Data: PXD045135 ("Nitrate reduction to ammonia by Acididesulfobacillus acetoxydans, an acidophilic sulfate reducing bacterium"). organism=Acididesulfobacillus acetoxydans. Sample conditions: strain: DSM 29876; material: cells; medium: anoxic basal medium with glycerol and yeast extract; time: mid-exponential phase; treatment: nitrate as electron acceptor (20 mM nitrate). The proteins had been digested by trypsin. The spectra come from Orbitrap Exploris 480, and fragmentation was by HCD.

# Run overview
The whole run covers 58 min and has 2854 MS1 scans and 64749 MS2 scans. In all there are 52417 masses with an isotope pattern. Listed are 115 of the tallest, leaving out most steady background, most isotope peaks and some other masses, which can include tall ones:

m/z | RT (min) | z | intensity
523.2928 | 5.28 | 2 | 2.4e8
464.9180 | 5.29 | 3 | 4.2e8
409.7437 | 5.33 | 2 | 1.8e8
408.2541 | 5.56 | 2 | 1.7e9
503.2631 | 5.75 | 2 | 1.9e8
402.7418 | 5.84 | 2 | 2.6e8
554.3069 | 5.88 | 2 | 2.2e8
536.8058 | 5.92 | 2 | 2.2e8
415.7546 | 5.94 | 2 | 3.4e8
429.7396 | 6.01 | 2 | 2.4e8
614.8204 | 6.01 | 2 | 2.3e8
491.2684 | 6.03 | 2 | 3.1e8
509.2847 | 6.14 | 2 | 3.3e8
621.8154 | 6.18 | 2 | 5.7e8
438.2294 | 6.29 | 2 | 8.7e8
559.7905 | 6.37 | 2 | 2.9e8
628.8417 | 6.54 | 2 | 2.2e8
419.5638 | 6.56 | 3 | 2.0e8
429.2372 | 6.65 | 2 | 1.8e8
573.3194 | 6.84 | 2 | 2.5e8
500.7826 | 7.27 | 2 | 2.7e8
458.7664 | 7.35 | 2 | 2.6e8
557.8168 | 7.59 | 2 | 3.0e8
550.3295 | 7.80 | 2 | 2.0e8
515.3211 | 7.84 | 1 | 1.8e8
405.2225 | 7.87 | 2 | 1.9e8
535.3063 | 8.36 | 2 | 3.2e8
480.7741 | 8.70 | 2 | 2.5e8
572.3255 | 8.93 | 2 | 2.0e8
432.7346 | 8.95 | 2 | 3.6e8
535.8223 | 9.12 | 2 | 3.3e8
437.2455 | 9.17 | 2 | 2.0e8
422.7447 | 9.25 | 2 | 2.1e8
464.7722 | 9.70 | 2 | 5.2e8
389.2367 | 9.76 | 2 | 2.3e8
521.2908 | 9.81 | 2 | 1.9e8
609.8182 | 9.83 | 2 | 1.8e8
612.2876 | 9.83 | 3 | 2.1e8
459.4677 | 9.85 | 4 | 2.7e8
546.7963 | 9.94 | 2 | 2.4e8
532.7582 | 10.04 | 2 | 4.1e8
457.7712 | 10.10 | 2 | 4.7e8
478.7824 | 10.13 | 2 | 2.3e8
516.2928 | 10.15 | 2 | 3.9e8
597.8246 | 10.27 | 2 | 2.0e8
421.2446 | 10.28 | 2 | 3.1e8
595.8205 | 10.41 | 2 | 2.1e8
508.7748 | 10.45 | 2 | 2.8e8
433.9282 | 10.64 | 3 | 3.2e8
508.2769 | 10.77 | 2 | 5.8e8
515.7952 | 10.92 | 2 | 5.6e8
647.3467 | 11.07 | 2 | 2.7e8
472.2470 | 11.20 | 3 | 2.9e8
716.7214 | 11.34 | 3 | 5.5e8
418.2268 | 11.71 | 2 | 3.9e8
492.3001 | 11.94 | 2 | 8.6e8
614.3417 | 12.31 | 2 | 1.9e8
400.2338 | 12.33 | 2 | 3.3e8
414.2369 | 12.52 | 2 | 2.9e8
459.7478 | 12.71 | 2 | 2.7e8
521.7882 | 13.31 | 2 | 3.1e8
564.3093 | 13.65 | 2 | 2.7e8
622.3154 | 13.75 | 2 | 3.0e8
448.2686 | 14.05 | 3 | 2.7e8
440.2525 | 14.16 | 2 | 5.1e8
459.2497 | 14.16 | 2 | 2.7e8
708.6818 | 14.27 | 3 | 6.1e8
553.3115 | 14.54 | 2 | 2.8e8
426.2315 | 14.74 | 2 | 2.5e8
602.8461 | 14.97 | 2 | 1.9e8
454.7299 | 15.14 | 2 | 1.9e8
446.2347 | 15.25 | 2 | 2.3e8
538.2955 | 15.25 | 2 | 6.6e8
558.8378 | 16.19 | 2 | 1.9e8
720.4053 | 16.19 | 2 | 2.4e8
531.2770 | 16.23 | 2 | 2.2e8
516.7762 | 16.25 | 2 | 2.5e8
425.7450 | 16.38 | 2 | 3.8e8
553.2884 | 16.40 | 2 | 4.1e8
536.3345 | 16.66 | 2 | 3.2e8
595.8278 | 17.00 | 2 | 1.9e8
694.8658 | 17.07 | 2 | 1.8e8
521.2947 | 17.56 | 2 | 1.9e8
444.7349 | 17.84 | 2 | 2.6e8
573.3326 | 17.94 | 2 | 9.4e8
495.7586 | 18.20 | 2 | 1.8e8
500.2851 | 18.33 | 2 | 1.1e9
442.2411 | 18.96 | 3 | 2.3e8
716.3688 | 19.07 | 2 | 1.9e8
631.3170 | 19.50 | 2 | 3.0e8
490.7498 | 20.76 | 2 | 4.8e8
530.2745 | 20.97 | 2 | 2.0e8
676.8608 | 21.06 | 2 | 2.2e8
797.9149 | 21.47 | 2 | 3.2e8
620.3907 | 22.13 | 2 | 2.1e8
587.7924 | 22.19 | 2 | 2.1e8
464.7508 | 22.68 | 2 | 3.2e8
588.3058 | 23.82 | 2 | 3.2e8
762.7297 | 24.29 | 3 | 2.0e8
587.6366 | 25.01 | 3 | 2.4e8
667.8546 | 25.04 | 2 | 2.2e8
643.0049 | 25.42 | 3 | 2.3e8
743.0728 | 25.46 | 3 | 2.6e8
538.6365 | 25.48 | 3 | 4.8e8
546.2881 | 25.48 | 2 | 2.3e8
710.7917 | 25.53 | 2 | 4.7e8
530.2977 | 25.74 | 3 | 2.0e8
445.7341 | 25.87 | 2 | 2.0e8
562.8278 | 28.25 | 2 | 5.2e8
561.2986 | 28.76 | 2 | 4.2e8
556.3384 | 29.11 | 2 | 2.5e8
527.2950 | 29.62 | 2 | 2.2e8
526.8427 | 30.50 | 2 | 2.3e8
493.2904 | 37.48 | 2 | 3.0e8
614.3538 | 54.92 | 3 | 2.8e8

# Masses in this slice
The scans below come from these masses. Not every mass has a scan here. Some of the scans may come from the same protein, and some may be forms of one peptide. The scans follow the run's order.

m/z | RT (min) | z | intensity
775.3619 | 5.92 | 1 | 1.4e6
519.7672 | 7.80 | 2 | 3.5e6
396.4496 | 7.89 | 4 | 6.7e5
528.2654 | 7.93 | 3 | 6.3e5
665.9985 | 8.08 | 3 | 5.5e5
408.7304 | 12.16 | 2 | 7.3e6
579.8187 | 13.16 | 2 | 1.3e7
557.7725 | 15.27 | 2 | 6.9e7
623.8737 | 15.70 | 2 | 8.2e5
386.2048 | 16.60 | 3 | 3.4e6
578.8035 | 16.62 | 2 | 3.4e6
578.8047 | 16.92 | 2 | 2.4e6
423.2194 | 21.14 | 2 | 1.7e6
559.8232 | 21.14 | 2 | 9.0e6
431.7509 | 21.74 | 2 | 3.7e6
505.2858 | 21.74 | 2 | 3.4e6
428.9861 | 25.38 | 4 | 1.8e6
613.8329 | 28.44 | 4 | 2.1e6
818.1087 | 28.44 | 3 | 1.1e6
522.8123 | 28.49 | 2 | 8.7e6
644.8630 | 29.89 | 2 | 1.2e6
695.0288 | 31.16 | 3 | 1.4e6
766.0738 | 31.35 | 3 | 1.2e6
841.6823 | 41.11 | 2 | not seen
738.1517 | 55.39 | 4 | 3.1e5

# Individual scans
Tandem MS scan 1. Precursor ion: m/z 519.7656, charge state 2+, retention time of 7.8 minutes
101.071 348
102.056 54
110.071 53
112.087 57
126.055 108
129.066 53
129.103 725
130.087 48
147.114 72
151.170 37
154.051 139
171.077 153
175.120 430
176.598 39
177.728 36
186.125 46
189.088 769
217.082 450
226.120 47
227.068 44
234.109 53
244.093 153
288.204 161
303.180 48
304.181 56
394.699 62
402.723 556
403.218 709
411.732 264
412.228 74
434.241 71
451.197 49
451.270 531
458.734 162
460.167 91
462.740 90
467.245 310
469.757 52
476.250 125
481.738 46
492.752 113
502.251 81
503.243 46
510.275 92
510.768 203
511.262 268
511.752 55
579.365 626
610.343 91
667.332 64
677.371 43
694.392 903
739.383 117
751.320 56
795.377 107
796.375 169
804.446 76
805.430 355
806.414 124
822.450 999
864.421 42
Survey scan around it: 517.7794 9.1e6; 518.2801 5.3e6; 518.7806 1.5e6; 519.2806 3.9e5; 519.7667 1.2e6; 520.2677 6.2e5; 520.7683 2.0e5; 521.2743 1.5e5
Peaks accounted for:
175.120: y1
288.204: y2
451.270: y3
579.365: y4
694.392: y5
822.450: y6
411.732: y6(2+)
476.250: y7(2+)
217.082: b2
460.167: b4
751.320: b6
864.421: b7
434.241: y3-NH3
677.371: y5-NH3
804.446: y6-H2O
805.430: y6-NH3
402.723: y6-H2O(2+)
403.218: y6-NH3(2+)
467.245: y7-H2O(2+)
189.088: a2
510.768: parent-H2O(2+)
244.093: internal QD
101.071: imm Q
102.056: imm E
112.087: imm R-NH3
Best match: SEQDKYLR
Probability correct: 99%

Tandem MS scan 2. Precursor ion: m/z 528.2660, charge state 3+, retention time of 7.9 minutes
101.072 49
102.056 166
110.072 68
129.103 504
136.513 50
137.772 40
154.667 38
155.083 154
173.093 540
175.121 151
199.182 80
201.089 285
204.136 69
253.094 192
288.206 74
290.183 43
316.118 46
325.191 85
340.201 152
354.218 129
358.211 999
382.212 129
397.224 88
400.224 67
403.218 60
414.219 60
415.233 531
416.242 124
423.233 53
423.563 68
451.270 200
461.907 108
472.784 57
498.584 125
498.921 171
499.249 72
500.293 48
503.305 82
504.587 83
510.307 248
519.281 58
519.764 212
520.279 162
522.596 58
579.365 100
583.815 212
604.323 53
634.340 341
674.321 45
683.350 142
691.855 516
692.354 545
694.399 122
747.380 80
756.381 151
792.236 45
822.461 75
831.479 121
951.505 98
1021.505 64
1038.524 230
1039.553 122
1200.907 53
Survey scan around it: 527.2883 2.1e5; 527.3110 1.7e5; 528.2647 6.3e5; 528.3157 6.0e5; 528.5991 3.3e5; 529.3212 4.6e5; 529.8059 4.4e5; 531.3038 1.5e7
Relative to scan 1, this peptide measures about 544.26 Da heavier. The peaks in common include scan 1's y1, y2, y3, y4, y5 and y6.
Peaks accounted for:
175.121: y1
288.206: y2
451.270: y3
579.365: y4
290.183: y4(2+)
694.399: y5
822.461: y6
951.505: y7
1038.524: y8
519.764: y8(2+)
583.815: y9(2+)
634.340: y10(2+)
423.233: y10(3+)
691.855: y11(2+)
756.381: y12(2+)
504.587: y12(3+)
201.089: b2
316.118: b3
403.218: y6-NH3(2+)
1021.505: y8-NH3
683.350: y11-NH3(2+)
747.380: y12-H2O(2+)
173.093: a2
522.596: parent-NH3(3+)
520.279: internal DKYL
101.072: imm Q
102.056: imm E
423.563: y10(3+)+i
692.354: y11(2+)+i
Best match: AEDTKSEQDKYLR
Probability correct: 99%

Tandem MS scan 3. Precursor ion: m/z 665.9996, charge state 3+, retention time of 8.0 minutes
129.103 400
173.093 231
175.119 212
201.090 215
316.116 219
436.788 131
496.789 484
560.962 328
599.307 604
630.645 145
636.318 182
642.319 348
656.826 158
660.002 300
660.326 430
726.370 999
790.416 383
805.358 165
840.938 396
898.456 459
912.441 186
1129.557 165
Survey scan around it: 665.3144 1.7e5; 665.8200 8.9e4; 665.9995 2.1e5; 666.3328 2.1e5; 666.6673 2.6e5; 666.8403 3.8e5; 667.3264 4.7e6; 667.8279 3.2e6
Relative to scan 2, the neutral mass is about 413.20 Da heavier. Shared peaks include scan 2's b2, b3 and y1. Shifted by that mass, divided by the ion's charge: scan 2's y4(2+) to 496.789 (y7(2+) here), y8(2+) to 726.370 (y11(2+) here), y9(2+) to 790.416 (y12(2+) here), y10(2+) to 840.938 (y13(2+) here), y10(3+) to 560.962 (y13(3+) here).
Peaks accounted for:
175.119: y1
496.789: y7(2+)
726.370: y11(2+)
790.416: y12(2+)
840.938: y13(2+)
560.962: y13(3+)
898.456: y14(2+)
599.307: y14(3+)
642.319: y15(3+)
201.090: b2
316.116: b3
173.093: a2
660.002: parent-H2O(3+)
660.326: parent-NH3(3+)
Best match: AEDTKSEQDKYLRQER
Probability correct: 90%

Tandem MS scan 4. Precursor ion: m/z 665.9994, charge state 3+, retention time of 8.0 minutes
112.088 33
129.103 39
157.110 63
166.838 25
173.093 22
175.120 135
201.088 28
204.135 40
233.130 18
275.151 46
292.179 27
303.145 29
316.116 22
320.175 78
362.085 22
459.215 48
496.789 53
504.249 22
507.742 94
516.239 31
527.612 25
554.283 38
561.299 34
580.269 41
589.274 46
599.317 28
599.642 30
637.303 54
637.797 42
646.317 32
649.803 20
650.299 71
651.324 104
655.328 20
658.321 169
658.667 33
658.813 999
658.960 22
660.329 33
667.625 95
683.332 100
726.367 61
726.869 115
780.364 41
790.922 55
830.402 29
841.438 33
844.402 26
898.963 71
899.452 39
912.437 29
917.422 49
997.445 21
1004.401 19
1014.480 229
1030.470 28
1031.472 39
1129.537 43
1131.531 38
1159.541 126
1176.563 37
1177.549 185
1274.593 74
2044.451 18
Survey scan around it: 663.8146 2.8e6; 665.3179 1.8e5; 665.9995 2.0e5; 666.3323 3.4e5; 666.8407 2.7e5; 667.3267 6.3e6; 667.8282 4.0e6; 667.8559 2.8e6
The same precursor as scan 3 and at about the same time. Recurring here: scan 3's b2, b3, y1, y7(2+) and y11(2+).
Peaks accounted for:
175.120: y1
496.789: y7(2+)
726.367: y11(2+)
201.088: b2
316.116: b3
157.110: y1-H2O
173.093: a2
660.329: parent-NH3(3+)
112.088: imm R-NH3
Best match: AEDTKSEQDKYLRQER
Probability correct: 90%

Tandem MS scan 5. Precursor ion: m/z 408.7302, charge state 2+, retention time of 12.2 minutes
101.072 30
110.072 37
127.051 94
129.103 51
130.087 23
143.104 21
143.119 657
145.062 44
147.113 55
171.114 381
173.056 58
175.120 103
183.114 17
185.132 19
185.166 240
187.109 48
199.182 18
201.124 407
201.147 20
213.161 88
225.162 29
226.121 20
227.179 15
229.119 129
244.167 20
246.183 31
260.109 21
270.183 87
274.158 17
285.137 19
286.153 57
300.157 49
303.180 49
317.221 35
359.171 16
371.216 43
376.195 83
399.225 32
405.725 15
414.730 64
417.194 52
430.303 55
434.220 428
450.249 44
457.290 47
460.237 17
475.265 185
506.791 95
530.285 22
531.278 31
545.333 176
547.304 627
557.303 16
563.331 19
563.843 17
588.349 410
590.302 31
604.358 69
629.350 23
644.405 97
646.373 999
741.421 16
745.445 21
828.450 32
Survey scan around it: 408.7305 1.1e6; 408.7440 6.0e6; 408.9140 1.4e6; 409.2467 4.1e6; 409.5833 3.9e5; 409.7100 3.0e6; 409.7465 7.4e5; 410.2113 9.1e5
Peaks accounted for:
147.113: y1
246.183: y2
317.221: y3
430.303: y4
545.333: y5
644.405: y6
173.056: b2
129.103: y1-H2O
130.087: y1-NH3
741.421: y7-H2O
371.216: y7-H2O(2+)
145.062: a2
Best match: GDVDLAVK
Probability correct: 90%
Likely co-fragmented peptide: AVVIMQR/2 at m/z 408.74, with b2 171.114, y1 175.120, b3 270.183, y2 303.180, y3 434.220, y4 547.304, y5 646.373, y6 745.445

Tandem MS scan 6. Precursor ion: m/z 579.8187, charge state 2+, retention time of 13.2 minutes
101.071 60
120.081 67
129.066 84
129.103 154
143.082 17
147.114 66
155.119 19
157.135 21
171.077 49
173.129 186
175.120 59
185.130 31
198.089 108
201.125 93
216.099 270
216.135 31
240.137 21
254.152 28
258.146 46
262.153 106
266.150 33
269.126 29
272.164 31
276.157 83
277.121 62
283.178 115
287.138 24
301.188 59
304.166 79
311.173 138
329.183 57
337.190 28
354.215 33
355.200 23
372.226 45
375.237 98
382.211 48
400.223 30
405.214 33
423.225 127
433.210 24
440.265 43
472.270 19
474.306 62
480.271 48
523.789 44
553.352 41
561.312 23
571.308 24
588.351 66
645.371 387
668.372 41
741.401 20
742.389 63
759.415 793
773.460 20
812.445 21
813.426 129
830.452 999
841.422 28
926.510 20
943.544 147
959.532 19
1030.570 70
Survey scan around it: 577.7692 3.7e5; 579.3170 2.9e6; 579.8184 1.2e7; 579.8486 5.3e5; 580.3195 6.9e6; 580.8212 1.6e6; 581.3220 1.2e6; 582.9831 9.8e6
Peaks accounted for:
175.120: y1
262.153: y2
375.237: y3
474.306: y4
588.351: y5
645.371: y6
759.415: y7
830.452: y8
943.544: y9
472.270: y9(2+)
1030.570: y10
129.066: b2
216.099: b3
329.183: b4
400.223: b5
741.401: y7-H2O
742.389: y7-NH3
812.445: y8-H2O
813.426: y8-NH3
926.510: y9-NH3
198.089: b3-H2O
311.173: b4-H2O
382.211: b5-H2O
101.071: a2
301.188: a4
372.226: a5
571.308: parent-NH3(2+)
157.135: internal LA-CO
173.129: internal SL-CO
185.130: internal LA
201.125: internal SL
254.152: internal ASL-H2O
272.164: internal ASL
Best match: GASLANGNVISR
Probability correct: 99%

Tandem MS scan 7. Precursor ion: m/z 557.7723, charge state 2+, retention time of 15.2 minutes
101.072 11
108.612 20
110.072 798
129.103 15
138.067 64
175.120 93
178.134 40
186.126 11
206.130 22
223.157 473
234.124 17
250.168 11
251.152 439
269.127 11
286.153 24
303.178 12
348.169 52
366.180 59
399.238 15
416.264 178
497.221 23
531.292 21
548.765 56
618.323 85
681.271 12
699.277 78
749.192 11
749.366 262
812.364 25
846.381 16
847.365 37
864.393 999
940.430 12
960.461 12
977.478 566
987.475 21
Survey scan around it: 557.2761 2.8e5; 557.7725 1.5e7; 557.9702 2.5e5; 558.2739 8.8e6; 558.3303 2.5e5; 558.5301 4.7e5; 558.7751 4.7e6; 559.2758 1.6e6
Peaks accounted for:
175.120: y1
303.178: y2
416.264: y3
531.292: y4
618.323: y5
749.366: y6
864.393: y7
977.478: y8
251.152: b2
366.180: b3
497.221: b4
699.277: b6
812.364: b7
940.430: b8
286.153: y2-NH3
399.238: y3-NH3
846.381: y7-H2O
847.365: y7-NH3
348.169: b3-H2O
681.271: b6-H2O
223.157: a2
548.765: parent-H2O(2+)
101.072: imm Q
110.072: imm H
Best match: HLDMSDLQR
Probability correct: 99%

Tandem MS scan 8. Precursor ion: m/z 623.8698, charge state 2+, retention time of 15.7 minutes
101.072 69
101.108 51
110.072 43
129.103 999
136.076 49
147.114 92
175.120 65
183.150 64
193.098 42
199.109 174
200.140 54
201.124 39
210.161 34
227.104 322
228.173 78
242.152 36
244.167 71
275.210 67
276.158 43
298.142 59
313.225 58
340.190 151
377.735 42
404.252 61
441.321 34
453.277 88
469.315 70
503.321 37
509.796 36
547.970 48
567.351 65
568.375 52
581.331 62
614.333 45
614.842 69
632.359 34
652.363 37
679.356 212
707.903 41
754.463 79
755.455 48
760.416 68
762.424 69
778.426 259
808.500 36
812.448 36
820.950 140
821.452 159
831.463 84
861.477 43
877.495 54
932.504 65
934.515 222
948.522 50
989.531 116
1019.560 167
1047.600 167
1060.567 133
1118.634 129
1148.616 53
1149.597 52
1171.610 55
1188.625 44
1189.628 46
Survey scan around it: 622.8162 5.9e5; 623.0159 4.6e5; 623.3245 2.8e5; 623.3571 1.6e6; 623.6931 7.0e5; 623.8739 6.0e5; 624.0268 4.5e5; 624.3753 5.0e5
Peaks accounted for:
175.120: y1
679.356: y7
778.426: y8
877.495: y9
934.515: y10
1047.600: y11
1118.634: y12
200.140: b2
313.225: b3
469.315: b5
101.108: a1
441.321: a5
242.152: internal ALG
136.076: imm Y
Best match: KALGVVGGYVAGR
Probability correct: 99%

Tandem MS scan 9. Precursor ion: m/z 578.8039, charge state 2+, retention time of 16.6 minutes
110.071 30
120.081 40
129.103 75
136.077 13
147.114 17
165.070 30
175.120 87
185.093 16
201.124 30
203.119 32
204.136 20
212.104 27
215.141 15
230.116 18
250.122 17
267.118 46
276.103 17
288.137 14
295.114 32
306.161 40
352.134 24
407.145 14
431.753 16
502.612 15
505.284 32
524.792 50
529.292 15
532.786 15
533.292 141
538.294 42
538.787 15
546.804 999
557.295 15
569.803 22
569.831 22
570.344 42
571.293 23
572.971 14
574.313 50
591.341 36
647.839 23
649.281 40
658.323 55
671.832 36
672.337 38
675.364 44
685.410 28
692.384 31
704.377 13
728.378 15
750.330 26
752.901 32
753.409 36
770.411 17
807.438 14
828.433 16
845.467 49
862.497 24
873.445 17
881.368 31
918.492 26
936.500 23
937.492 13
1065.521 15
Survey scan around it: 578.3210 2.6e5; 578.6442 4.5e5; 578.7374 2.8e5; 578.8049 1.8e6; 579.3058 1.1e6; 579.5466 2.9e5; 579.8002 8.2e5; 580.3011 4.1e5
Peaks accounted for:
175.120: y1
591.341: y4
692.384: y5
862.497: y7
431.753: y7(2+)
505.284: y8(2+)
295.114: b2
352.134: b3
574.313: y4-NH3
675.364: y5-NH3
845.467: y7-NH3
288.137: b3-CH4SO
918.492: b8-CH4SO
267.118: a2
546.804: parent-CH4SO(2+)
569.803: parent-H2O(2+)
120.081: imm F
136.077: imm Y
Best match: M(+15.99)FGLTPYRR
Probability correct: 99%
Likely co-fragmented peptide: M(+15.99)QMTPMDMR/2 at m/z 578.74, with b2 276.103, y2 306.161, b3 407.145, y5 649.281, y6 750.330, y7 881.368

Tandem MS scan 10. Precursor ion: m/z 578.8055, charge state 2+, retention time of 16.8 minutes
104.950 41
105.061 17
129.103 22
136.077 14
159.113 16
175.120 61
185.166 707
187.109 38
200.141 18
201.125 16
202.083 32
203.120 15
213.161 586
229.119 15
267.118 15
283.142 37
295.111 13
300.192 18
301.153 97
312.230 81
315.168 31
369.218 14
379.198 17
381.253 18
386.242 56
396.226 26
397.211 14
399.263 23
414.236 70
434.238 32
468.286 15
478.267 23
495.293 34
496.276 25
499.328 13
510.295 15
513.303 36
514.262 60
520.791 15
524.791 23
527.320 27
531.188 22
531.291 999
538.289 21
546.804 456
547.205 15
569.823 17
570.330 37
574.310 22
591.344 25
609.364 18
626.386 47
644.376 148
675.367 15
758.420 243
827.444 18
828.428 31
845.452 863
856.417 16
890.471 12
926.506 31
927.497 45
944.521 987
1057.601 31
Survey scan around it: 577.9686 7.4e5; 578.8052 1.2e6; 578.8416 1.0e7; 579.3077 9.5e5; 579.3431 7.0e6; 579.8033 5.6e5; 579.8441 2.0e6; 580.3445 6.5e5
Same precursor as scan 9 and at about the same time. Shared peaks include that scan's b2, y1 and y4.
Peaks accounted for:
175.120: y1
591.344: y4
295.111: b2
574.310: y4-NH3
675.367: y5-NH3
845.452: y7-NH3
496.276: y8-H2O(2+)
267.118: a2
546.804: parent-CH4SO(2+)
136.077: imm Y
Best match: M(+15.99)FGLTPYRR
Probability correct: 90%
Likely co-fragmented peptide: VIVSNIPGTTR/2 at m/z 578.84, with b2 213.161, b3 312.230, b4 399.263, y4 434.238, b5 513.303, y5 531.291, b6 626.386, y6 644.376, y7 758.420, y9 944.521, y10 1057.601

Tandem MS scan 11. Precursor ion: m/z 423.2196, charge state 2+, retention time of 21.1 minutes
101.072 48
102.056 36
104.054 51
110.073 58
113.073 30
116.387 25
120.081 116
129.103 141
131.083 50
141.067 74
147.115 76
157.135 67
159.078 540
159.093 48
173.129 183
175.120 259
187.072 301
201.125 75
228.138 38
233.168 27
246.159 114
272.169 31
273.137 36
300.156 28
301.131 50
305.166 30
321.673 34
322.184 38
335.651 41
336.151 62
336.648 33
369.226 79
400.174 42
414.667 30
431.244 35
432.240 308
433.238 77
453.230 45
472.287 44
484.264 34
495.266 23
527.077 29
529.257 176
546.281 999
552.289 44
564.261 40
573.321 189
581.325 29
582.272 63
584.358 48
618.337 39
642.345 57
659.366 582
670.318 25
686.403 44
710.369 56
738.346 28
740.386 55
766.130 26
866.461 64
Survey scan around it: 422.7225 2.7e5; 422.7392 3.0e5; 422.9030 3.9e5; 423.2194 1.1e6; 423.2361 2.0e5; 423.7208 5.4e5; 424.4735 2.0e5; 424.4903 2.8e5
Peaks accounted for:
175.120: y1
246.159: y2
432.240: y3
546.281: y4
659.366: y5
187.072: b2
300.156: b3
529.257: y4-NH3
642.345: y5-NH3
321.673: y5-NH3(2+)
582.272: b5-H2O
159.078: a2
228.138: internal LN
273.137: internal NW-CO
301.131: internal NW
159.093: imm W
Best match: DALNWAR
Probability correct: 98%

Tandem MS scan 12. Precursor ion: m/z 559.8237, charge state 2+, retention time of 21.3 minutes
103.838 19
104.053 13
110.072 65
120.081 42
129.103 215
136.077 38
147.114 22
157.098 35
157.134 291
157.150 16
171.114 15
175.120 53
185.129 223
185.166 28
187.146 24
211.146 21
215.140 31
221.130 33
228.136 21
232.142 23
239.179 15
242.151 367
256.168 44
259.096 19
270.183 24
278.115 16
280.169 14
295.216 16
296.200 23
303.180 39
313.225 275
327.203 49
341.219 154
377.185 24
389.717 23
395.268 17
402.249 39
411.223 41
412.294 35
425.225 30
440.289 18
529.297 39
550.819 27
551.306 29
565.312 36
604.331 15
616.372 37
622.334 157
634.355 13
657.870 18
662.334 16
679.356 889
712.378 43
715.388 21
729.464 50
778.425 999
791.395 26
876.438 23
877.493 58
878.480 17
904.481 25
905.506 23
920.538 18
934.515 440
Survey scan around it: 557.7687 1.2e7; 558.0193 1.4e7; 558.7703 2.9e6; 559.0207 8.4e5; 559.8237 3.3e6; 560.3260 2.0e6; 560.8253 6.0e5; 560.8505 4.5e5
Against scan 8, this peptide measures about 128.09 Da lighter. Recurring here: scan 8's y1, y7, y8, y9 and y10. Moved by the same mass: that scan's b3 to 185.129 (b2 here), b5 to 341.219 (b4 here).
Peaks accounted for:
175.120: y1
232.142: y2
303.180: y3
402.249: y4
565.312: y5
622.334: y6
679.356: y7
778.425: y8
389.717: y8(2+)
877.493: y9
934.515: y10
185.129: b2
242.151: b3
341.219: b4
440.289: b5
662.334: y7-NH3
157.134: a2
313.225: a4
412.294: a5
550.819: parent-H2O(2+)
551.306: parent-NH3(2+)
129.103: internal GV-CO
157.098: internal GV
171.114: internal LG
228.136: internal VAG
256.168: internal GVV
270.183: internal LGV
278.115: internal GGY
377.185: internal VGGY
136.077: imm Y
Best match: ALGVVGGYVAGR
Probability correct: 99%

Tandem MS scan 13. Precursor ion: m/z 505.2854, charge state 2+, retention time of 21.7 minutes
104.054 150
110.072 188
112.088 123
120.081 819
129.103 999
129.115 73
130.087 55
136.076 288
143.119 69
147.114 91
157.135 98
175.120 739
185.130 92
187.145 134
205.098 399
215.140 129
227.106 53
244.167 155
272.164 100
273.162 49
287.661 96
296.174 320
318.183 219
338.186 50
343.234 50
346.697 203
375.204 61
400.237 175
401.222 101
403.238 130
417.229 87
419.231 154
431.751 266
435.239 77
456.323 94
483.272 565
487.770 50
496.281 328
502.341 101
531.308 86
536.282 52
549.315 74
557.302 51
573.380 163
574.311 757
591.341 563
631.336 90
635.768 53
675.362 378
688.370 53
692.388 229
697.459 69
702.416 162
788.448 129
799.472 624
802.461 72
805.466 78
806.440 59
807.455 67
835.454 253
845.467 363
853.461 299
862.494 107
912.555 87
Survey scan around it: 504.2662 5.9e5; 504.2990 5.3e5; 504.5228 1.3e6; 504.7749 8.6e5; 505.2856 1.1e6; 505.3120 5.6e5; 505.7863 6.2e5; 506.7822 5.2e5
Relative to scan 9, this peptide measures about 147.04 Da lighter. Shared peaks include that scan's y1, y4, y5, y7 and y7(2+). Moved by the same mass: that scan's b3 to 205.098 (b2 here).
Peaks accounted for:
175.120: y1
591.341: y4
296.174: y4(2+)
692.388: y5
346.697: y5(2+)
805.466: y6
403.238: y6(2+)
862.494: y7
431.751: y7(2+)
205.098: b2
318.183: b3
419.231: b4
835.454: b7
574.311: y4-NH3
287.661: y4-NH3(2+)
675.362: y5-NH3
338.186: y5-NH3(2+)
788.448: y6-NH3
845.467: y7-NH3
401.222: b4-H2O
807.455: a7
496.281: parent-H2O(2+)
187.145: internal LT-CO
215.140: internal LT
272.164: internal GLT
417.229: internal PYR
112.088: imm R-NH3
120.081: imm F
129.115: imm R
136.076: imm Y
Best match: FGLTPYRR
Probability correct: 98%

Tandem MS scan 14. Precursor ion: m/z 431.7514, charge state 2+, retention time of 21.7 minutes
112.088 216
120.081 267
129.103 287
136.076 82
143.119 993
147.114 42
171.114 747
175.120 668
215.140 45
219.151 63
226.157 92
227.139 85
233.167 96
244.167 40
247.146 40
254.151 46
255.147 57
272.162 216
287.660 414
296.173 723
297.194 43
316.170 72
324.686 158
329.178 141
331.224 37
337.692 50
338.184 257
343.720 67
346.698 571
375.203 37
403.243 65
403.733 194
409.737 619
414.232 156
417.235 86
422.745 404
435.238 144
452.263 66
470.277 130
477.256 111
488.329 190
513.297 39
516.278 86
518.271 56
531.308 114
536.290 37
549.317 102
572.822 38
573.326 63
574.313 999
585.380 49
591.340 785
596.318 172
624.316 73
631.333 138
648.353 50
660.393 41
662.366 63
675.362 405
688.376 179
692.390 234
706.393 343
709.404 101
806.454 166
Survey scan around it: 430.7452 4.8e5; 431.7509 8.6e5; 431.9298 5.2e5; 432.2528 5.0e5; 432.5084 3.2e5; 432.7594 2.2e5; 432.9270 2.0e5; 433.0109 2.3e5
Relative to scan 13, this peptide measures about 147.07 Da lighter. The two peak together, so the shorter may have broken off the longer in the ion source. The peaks in common include that scan's y1, y4, y4(2+), y5, y5(2+) and y6(2+). Moved by the same mass: that scan's b3 to 171.114 (b2 here), b4 to 272.162 (b3 here), b7 to 688.376 (b6 here).
Peaks accounted for:
175.120: y1
331.224: y2
591.340: y4
296.173: y4(2+)
692.390: y5
346.698: y5(2+)
403.243: y6(2+)
171.114: b2
272.162: b3
688.376: b6
477.256: y3-NH3
573.326: y4-H2O
574.313: y4-NH3
287.660: y4-NH3(2+)
675.362: y5-NH3
337.692: y5-H2O(2+)
338.184: y5-NH3(2+)
254.151: b3-H2O
143.119: a2
244.167: a3
422.745: parent-H2O(2+)
215.140: internal LT
518.271: internal TPYR
112.088: imm R-NH3
136.076: imm Y
Best match: GLTPYRR
Probability correct: 95%

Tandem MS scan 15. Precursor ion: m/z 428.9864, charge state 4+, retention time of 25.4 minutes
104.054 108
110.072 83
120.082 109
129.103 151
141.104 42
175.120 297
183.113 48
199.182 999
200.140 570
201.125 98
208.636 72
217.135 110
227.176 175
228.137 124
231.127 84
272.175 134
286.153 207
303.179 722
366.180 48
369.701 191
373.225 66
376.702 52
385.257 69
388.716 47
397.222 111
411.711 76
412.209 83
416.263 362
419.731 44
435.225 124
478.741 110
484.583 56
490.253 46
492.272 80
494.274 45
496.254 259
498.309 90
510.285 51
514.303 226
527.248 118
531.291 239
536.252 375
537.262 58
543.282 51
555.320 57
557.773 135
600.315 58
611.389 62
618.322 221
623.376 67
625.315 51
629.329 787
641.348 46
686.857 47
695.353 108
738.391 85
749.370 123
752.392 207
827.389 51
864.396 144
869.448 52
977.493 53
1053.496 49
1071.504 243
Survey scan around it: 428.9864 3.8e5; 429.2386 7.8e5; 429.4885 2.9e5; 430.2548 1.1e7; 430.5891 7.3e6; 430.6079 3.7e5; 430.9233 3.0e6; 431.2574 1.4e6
Compared with scan 7, the neutral mass is about 598.39 Da heavier. Shared peaks include that scan's y1, y2, y3, y4, y5, y6 and y7.
Peaks accounted for:
175.120: y1
303.179: y2
416.263: y3
208.636: y3(2+)
531.291: y4
618.322: y5
749.370: y6
864.396: y7
557.773: y9(2+)
695.353: y11(2+)
496.254: y12(3+)
227.176: b2
286.153: y2-NH3
600.315: y5-H2O
366.180: y6-H2O(2+)
199.182: a2
373.225: internal PFK
494.274: internal KHLD
510.285: internal PFKH
738.391: internal PFKHLD
104.054: imm M
110.072: imm H
120.082: imm F
Best match: IIPFKHLDMSDLQR
Probability correct: 99%

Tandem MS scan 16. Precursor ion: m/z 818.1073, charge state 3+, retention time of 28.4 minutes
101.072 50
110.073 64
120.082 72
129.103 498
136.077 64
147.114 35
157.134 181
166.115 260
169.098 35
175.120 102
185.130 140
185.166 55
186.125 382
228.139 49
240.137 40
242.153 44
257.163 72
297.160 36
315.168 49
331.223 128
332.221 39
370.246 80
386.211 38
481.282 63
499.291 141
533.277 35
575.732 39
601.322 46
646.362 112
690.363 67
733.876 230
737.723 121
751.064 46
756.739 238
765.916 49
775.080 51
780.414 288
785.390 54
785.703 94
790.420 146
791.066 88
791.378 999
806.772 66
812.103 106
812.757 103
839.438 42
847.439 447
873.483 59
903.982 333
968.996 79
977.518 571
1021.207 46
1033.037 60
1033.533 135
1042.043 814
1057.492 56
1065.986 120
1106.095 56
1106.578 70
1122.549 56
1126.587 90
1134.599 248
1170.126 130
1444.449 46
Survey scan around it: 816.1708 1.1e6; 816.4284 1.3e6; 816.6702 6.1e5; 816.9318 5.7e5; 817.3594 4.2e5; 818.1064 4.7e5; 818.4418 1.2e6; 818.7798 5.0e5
Peaks accounted for:
175.120: y1
331.223: y2
166.115: y2(2+)
690.363: y12(2+)
733.876: y13(2+)
790.420: y14(2+)
847.439: y15(2+)
903.982: y16(2+)
977.518: y17(2+)
1042.043: y18(2+)
1106.095: y19(2+)
737.723: y19(3+)
1134.599: y20(2+)
756.739: y20(3+)
1170.126: y21(2+)
780.414: y21(3+)
185.130: b2
242.153: b3
370.246: b4
499.291: b5
646.362: b6
873.483: b8
386.211: y7-NH3(2+)
968.996: y17-NH3(2+)
1033.037: y18-H2O(2+)
1033.533: y18-NH3(2+)
481.282: b5-H2O
315.168: b6-NH3(2+)
157.134: a2
812.103: parent-H2O(3+)
186.125: internal GK
257.163: internal AGK
120.082: imm F
136.077: imm Y
Best match: IAGKEFINLSSNNYLGLATDRR
Probability correct: 99%

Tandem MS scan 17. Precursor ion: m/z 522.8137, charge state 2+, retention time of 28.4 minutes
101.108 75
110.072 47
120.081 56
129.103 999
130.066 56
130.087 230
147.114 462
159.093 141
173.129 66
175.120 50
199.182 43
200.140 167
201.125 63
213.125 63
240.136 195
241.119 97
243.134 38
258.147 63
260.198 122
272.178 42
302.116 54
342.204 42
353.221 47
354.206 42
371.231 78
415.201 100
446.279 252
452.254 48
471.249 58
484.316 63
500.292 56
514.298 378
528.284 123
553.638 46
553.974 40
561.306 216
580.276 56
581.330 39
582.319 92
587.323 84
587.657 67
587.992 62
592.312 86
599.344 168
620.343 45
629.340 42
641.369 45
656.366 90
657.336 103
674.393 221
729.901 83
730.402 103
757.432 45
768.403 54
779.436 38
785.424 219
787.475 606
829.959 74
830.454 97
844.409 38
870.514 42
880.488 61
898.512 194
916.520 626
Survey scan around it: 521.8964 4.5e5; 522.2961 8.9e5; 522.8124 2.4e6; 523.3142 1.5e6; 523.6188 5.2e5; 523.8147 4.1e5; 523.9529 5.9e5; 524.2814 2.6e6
Peaks accounted for:
147.114: y1
260.198: y2
446.279: y3
561.306: y4
674.393: y5
787.475: y6
916.520: y7
258.147: b2
371.231: b3
484.316: b4
599.344: b5
785.424: b6
898.512: b7
129.103: y1-H2O
130.087: y1-NH3
240.136: b2-H2O
241.119: b2-NH3
353.221: b3-H2O
354.206: b3-NH3
581.330: b5-H2O
582.319: b5-NH3
768.403: b6-NH3
101.108: a1
757.432: a6
870.514: a7
514.298: parent-NH3(2+)
243.134: internal EL
302.116: internal DW
342.204: internal LID
415.201: internal IDW
471.249: internal ELID
528.284: internal LIDW
159.093: imm W
Best match: KELIDWLK
Probability correct: 99%

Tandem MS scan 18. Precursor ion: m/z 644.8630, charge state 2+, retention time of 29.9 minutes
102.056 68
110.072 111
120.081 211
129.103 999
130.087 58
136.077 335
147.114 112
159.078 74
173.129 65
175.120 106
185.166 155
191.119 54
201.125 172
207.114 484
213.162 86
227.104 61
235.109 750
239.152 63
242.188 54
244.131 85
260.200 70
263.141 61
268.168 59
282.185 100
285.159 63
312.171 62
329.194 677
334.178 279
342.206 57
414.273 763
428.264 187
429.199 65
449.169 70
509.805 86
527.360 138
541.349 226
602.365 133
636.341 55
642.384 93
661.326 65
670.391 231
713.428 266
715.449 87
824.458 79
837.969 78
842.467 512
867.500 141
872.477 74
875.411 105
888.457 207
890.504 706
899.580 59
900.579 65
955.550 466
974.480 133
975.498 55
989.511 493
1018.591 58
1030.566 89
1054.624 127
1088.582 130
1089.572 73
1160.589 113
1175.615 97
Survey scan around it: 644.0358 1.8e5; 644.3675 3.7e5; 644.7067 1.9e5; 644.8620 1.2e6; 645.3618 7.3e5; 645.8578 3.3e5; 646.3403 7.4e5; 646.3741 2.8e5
Peaks accounted for:
147.114: y1
260.200: y2
414.273: y4
527.360: y5
642.384: y6
713.428: y7
842.467: y8
955.550: y9
1054.624: y10
235.109: b2
334.178: b3
129.103: y1-H2O
130.087: y1-NH3
242.188: y2-H2O
824.458: y8-H2O
207.114: a2
268.168: internal IPG
342.206: internal VLE
429.199: internal LEAD
102.056: imm E
136.077: imm Y
Best match: AYVLEADIPGIK
Probability correct: 99%

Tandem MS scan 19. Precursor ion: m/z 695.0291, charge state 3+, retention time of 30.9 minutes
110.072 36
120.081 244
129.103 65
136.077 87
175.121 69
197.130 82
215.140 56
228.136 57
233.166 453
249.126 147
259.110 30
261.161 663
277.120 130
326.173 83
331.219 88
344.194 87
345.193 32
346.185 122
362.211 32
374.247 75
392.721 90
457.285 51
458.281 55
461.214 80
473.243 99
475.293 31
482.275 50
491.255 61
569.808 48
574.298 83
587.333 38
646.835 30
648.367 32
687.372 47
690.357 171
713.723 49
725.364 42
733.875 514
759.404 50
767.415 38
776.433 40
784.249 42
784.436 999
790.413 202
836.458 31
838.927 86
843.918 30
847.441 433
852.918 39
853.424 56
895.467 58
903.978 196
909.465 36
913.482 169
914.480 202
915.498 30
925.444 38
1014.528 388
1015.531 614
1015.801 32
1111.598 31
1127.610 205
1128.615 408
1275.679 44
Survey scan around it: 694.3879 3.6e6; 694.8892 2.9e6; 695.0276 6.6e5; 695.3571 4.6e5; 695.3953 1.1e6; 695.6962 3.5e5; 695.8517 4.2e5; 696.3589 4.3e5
Relative to scan 16, this peptide measures about 369.23 Da lighter. The peaks in common include scan 16's y1, y2, y12(2+), y13(2+), y14(2+), y15(2+) and y16(2+). Shifted by that mass: scan 16's b6 to 277.120 (b2 here).
Peaks accounted for:
175.121: y1
331.219: y2
646.835: y11(2+)
690.357: y12(2+)
733.875: y13(2+)
790.413: y14(2+)
847.441: y15(2+)
903.978: y16(2+)
277.120: b2
725.364: y13-NH3(2+)
838.927: y15-NH3(2+)
895.467: y16-NH3(2+)
259.110: b2-H2O
249.126: a2
362.211: a3
120.081: imm F
136.077: imm Y
Best match: EFINLSSNNYLGLATDRR
Probability correct: 90%
Likely co-fragmented peptide: IFITEPLLDNGR/2 at m/z 694.39, with b2 261.161, y3 346.185, b3 374.247, y4 461.214, b4 475.293, y5 574.298, y7 784.436, y8 913.482, y9 1014.528, y10 1127.610

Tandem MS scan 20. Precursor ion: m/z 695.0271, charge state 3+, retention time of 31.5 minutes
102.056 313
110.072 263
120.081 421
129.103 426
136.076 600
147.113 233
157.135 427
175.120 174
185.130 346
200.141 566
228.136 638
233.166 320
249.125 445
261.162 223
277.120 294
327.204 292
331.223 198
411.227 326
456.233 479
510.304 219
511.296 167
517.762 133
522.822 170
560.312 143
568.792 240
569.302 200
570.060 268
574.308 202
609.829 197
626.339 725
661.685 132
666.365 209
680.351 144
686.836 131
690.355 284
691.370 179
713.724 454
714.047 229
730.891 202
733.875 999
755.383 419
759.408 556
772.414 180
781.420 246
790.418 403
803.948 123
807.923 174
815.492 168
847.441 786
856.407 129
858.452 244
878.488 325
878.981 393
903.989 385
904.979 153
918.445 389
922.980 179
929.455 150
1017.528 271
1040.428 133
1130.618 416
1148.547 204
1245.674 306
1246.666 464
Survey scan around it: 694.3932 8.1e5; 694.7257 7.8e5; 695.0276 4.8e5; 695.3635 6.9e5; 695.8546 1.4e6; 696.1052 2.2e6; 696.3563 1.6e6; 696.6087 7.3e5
Same precursor as scan 19. Recurring here: that scan's b2, y1, y2, y12(2+), y13(2+), y14(2+), y15(2+) and y16(2+).
Peaks accounted for:
175.120: y1
331.223: y2
690.355: y12(2+)
733.875: y13(2+)
790.418: y14(2+)
847.441: y15(2+)
903.989: y16(2+)
277.120: b2
781.420: y14-H2O(2+)
102.056: a1
249.125: a2
120.081: imm F
136.076: imm Y
Best match: EFINLSSNNYLGLATDRR
Probability correct: 90%
Likely co-fragmented peptide: ALLNLGHSFGHALETATEYEGISHGR/4 at m/z 695.85, with b2 185.130, y4 456.233, y6 626.339, y7 755.383, y8 918.445, y10 1148.547

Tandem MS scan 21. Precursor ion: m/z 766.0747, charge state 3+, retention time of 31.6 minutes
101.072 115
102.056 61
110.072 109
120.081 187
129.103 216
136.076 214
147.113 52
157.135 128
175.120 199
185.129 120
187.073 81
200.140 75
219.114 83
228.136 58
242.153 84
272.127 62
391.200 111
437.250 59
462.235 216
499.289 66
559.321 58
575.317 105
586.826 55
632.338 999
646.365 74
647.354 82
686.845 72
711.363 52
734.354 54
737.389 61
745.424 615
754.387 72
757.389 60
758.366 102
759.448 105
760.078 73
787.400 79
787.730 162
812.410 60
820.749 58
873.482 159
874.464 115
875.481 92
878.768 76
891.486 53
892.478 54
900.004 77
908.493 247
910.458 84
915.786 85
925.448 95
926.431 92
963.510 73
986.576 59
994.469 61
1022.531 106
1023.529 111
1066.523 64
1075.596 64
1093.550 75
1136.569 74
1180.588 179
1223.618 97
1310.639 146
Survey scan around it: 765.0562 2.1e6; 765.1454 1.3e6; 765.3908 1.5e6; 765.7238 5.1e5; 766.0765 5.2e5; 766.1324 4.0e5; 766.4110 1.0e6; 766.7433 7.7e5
Against scan 16, this peptide measures about 156.10 Da lighter. The peaks in common include scan 16's b2, b3, b5, b6, b8 and y1.
Peaks accounted for:
175.120: y1
391.200: y3
462.235: y4
575.317: y5
632.338: y6
745.424: y7
908.493: y8
1022.531: y9
1136.569: y10
1223.618: y11
1310.639: y12
185.129: b2
242.153: b3
499.289: b5
646.365: b6
759.448: b7
873.482: b8
437.250: b8(2+)
986.576: b9
157.135: a2
760.078: parent-H2O(3+)
200.140: internal IN-CO
228.136: internal IN
102.056: imm E
120.081: imm F
136.076: imm Y
1023.529: y9+i
Best match: IAGKEFINLSSNNYLGLATDR
Probability correct: 99%

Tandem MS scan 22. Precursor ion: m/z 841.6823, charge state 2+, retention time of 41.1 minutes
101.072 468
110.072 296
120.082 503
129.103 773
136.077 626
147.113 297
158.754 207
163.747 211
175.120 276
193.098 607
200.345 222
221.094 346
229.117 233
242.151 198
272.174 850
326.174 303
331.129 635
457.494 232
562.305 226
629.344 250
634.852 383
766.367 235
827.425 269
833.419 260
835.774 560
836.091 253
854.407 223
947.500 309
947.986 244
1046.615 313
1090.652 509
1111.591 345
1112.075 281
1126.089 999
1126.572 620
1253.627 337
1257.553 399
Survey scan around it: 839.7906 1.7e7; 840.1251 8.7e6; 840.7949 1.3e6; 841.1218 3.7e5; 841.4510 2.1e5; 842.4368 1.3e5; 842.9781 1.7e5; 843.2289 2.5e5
Peaks accounted for: none made
Best match: no peptide assigned

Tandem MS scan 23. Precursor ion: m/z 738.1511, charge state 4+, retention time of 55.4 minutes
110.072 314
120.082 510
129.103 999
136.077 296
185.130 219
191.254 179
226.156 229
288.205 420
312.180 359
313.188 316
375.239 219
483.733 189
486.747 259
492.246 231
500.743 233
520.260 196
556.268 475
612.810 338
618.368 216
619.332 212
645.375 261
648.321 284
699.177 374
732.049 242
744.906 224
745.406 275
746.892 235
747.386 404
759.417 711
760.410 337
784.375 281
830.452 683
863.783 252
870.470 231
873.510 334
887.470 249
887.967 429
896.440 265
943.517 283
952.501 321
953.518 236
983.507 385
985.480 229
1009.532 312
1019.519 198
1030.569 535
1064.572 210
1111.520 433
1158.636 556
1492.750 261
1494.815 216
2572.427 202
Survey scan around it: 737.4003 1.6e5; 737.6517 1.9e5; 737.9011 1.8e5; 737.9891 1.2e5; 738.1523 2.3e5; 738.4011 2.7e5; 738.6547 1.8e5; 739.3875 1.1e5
Compared with scan 6, this peptide measures about 1790.95 Da heavier. The peaks in common include that scan's y3, y6, y7, y8 and y10.
Peaks accounted for:
375.239: y3
645.375: y6
759.417: y7
830.452: y8
1030.569: y10
1158.636: y12
896.440: b9
492.246: b10(2+)
1111.520: b12
556.268: b12(2+)
612.810: b13(2+)
648.321: b14(2+)
887.470: b20-H2O(2+)
313.188: internal AGIA
110.072: imm H
887.967: b20-H2O(2+)+i
Best match: MDVHSAAALSAGIAAGLAALGASLANGNVISR
Probability correct: 90%

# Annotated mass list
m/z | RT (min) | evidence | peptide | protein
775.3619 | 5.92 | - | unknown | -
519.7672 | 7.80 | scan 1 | SEQDKYLR | Heat shock hsp20 proteins family profile (A0A8S0WZT9)
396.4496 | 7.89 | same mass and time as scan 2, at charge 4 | AEDTKSEQDKYLR | Heat shock hsp20 proteins family profile (A0A8S0WZT9)
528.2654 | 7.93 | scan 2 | AEDTKSEQDKYLR | Heat shock hsp20 proteins family profile (A0A8S0WZT9)
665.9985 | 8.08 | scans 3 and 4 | AEDTKSEQDKYLRQER | Heat shock hsp20 proteins family profile (A0A8S0WZT9)
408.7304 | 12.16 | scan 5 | GDVDLAVK | MarR-type HTH domain (A0A8S0WW30)
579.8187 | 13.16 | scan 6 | GASLANGNVISR | atpE
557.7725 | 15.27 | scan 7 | HLDMSDLQR | 8-amino-7-oxononanoate synthase (A0A8S0W2I6)
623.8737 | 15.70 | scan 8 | KALGVVGGYVAGR | 8-amino-7-oxononanoate synthase (A0A8S0W2I6)
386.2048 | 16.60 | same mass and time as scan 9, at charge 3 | M(+15.99)FGLTPYRR | Heat shock hsp20 proteins family profile (A0A8S0WZT9)
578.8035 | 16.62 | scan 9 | M(+15.99)FGLTPYRR | Heat shock hsp20 proteins family profile (A0A8S0WZT9)
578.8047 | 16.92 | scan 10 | M(+15.99)FGLTPYRR | Heat shock hsp20 proteins family profile (A0A8S0WZT9)
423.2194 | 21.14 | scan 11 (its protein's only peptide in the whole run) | DALNWAR | hisF (rests on one peptide)
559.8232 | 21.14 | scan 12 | ALGVVGGYVAGR | 8-amino-7-oxononanoate synthase (A0A8S0W2I6)
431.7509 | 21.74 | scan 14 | GLTPYRR | Heat shock hsp20 proteins family profile (A0A8S0WZT9)
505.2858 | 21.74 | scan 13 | FGLTPYRR | Heat shock hsp20 proteins family profile (A0A8S0WZT9)
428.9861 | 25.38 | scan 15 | IIPFKHLDMSDLQR | 8-amino-7-oxononanoate synthase (A0A8S0W2I6)
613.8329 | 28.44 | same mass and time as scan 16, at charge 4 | IAGKEFINLSSNNYLGLATDRR | 8-amino-7-oxononanoate synthase (A0A8S0W2I6)
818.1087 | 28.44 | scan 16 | IAGKEFINLSSNNYLGLATDRR | 8-amino-7-oxononanoate synthase (A0A8S0W2I6)
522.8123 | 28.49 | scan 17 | KELIDWLK | 8-amino-7-oxononanoate synthase (A0A8S0W2I6)
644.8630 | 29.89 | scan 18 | AYVLEADIPGIK | Heat shock hsp20 proteins family profile (A0A8S0WZT9)
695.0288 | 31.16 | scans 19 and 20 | EFINLSSNNYLGLATDRR | 8-amino-7-oxononanoate synthase (A0A8S0W2I6)
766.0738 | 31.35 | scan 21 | IAGKEFINLSSNNYLGLATDR | 8-amino-7-oxononanoate synthase (A0A8S0W2I6)
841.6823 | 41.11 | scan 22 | unknown | -
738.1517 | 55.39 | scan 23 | MDVHSAAALSAGIAAGLAALGASLANGNVISR | atpE

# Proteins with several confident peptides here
- Scans 1, 2, 3, 4, 9, 10, 13, 14 and 18: 7 peptides of Heat shock hsp20 proteins family profile (DEACI_2834, A0A8S0WZT9). These scans cover residues 1-9, 54-65 and 85-100 of its 147 residues.
- Scans 6 and 23: 2 peptides of ATP synthase subunit c (atpE, A0A8S0WVN1). These scans cover residues 1-32 of its 75 residues.
- Scans 7, 8, 12, 15, 16, 17, 19, 20 and 21: 8 peptides of 8-amino-7-oxononanoate synthase (DEACI_1361, A0A8S0W2I6). These scans cover residues 39-60, 150-163 and 244-264 of its 396 residues.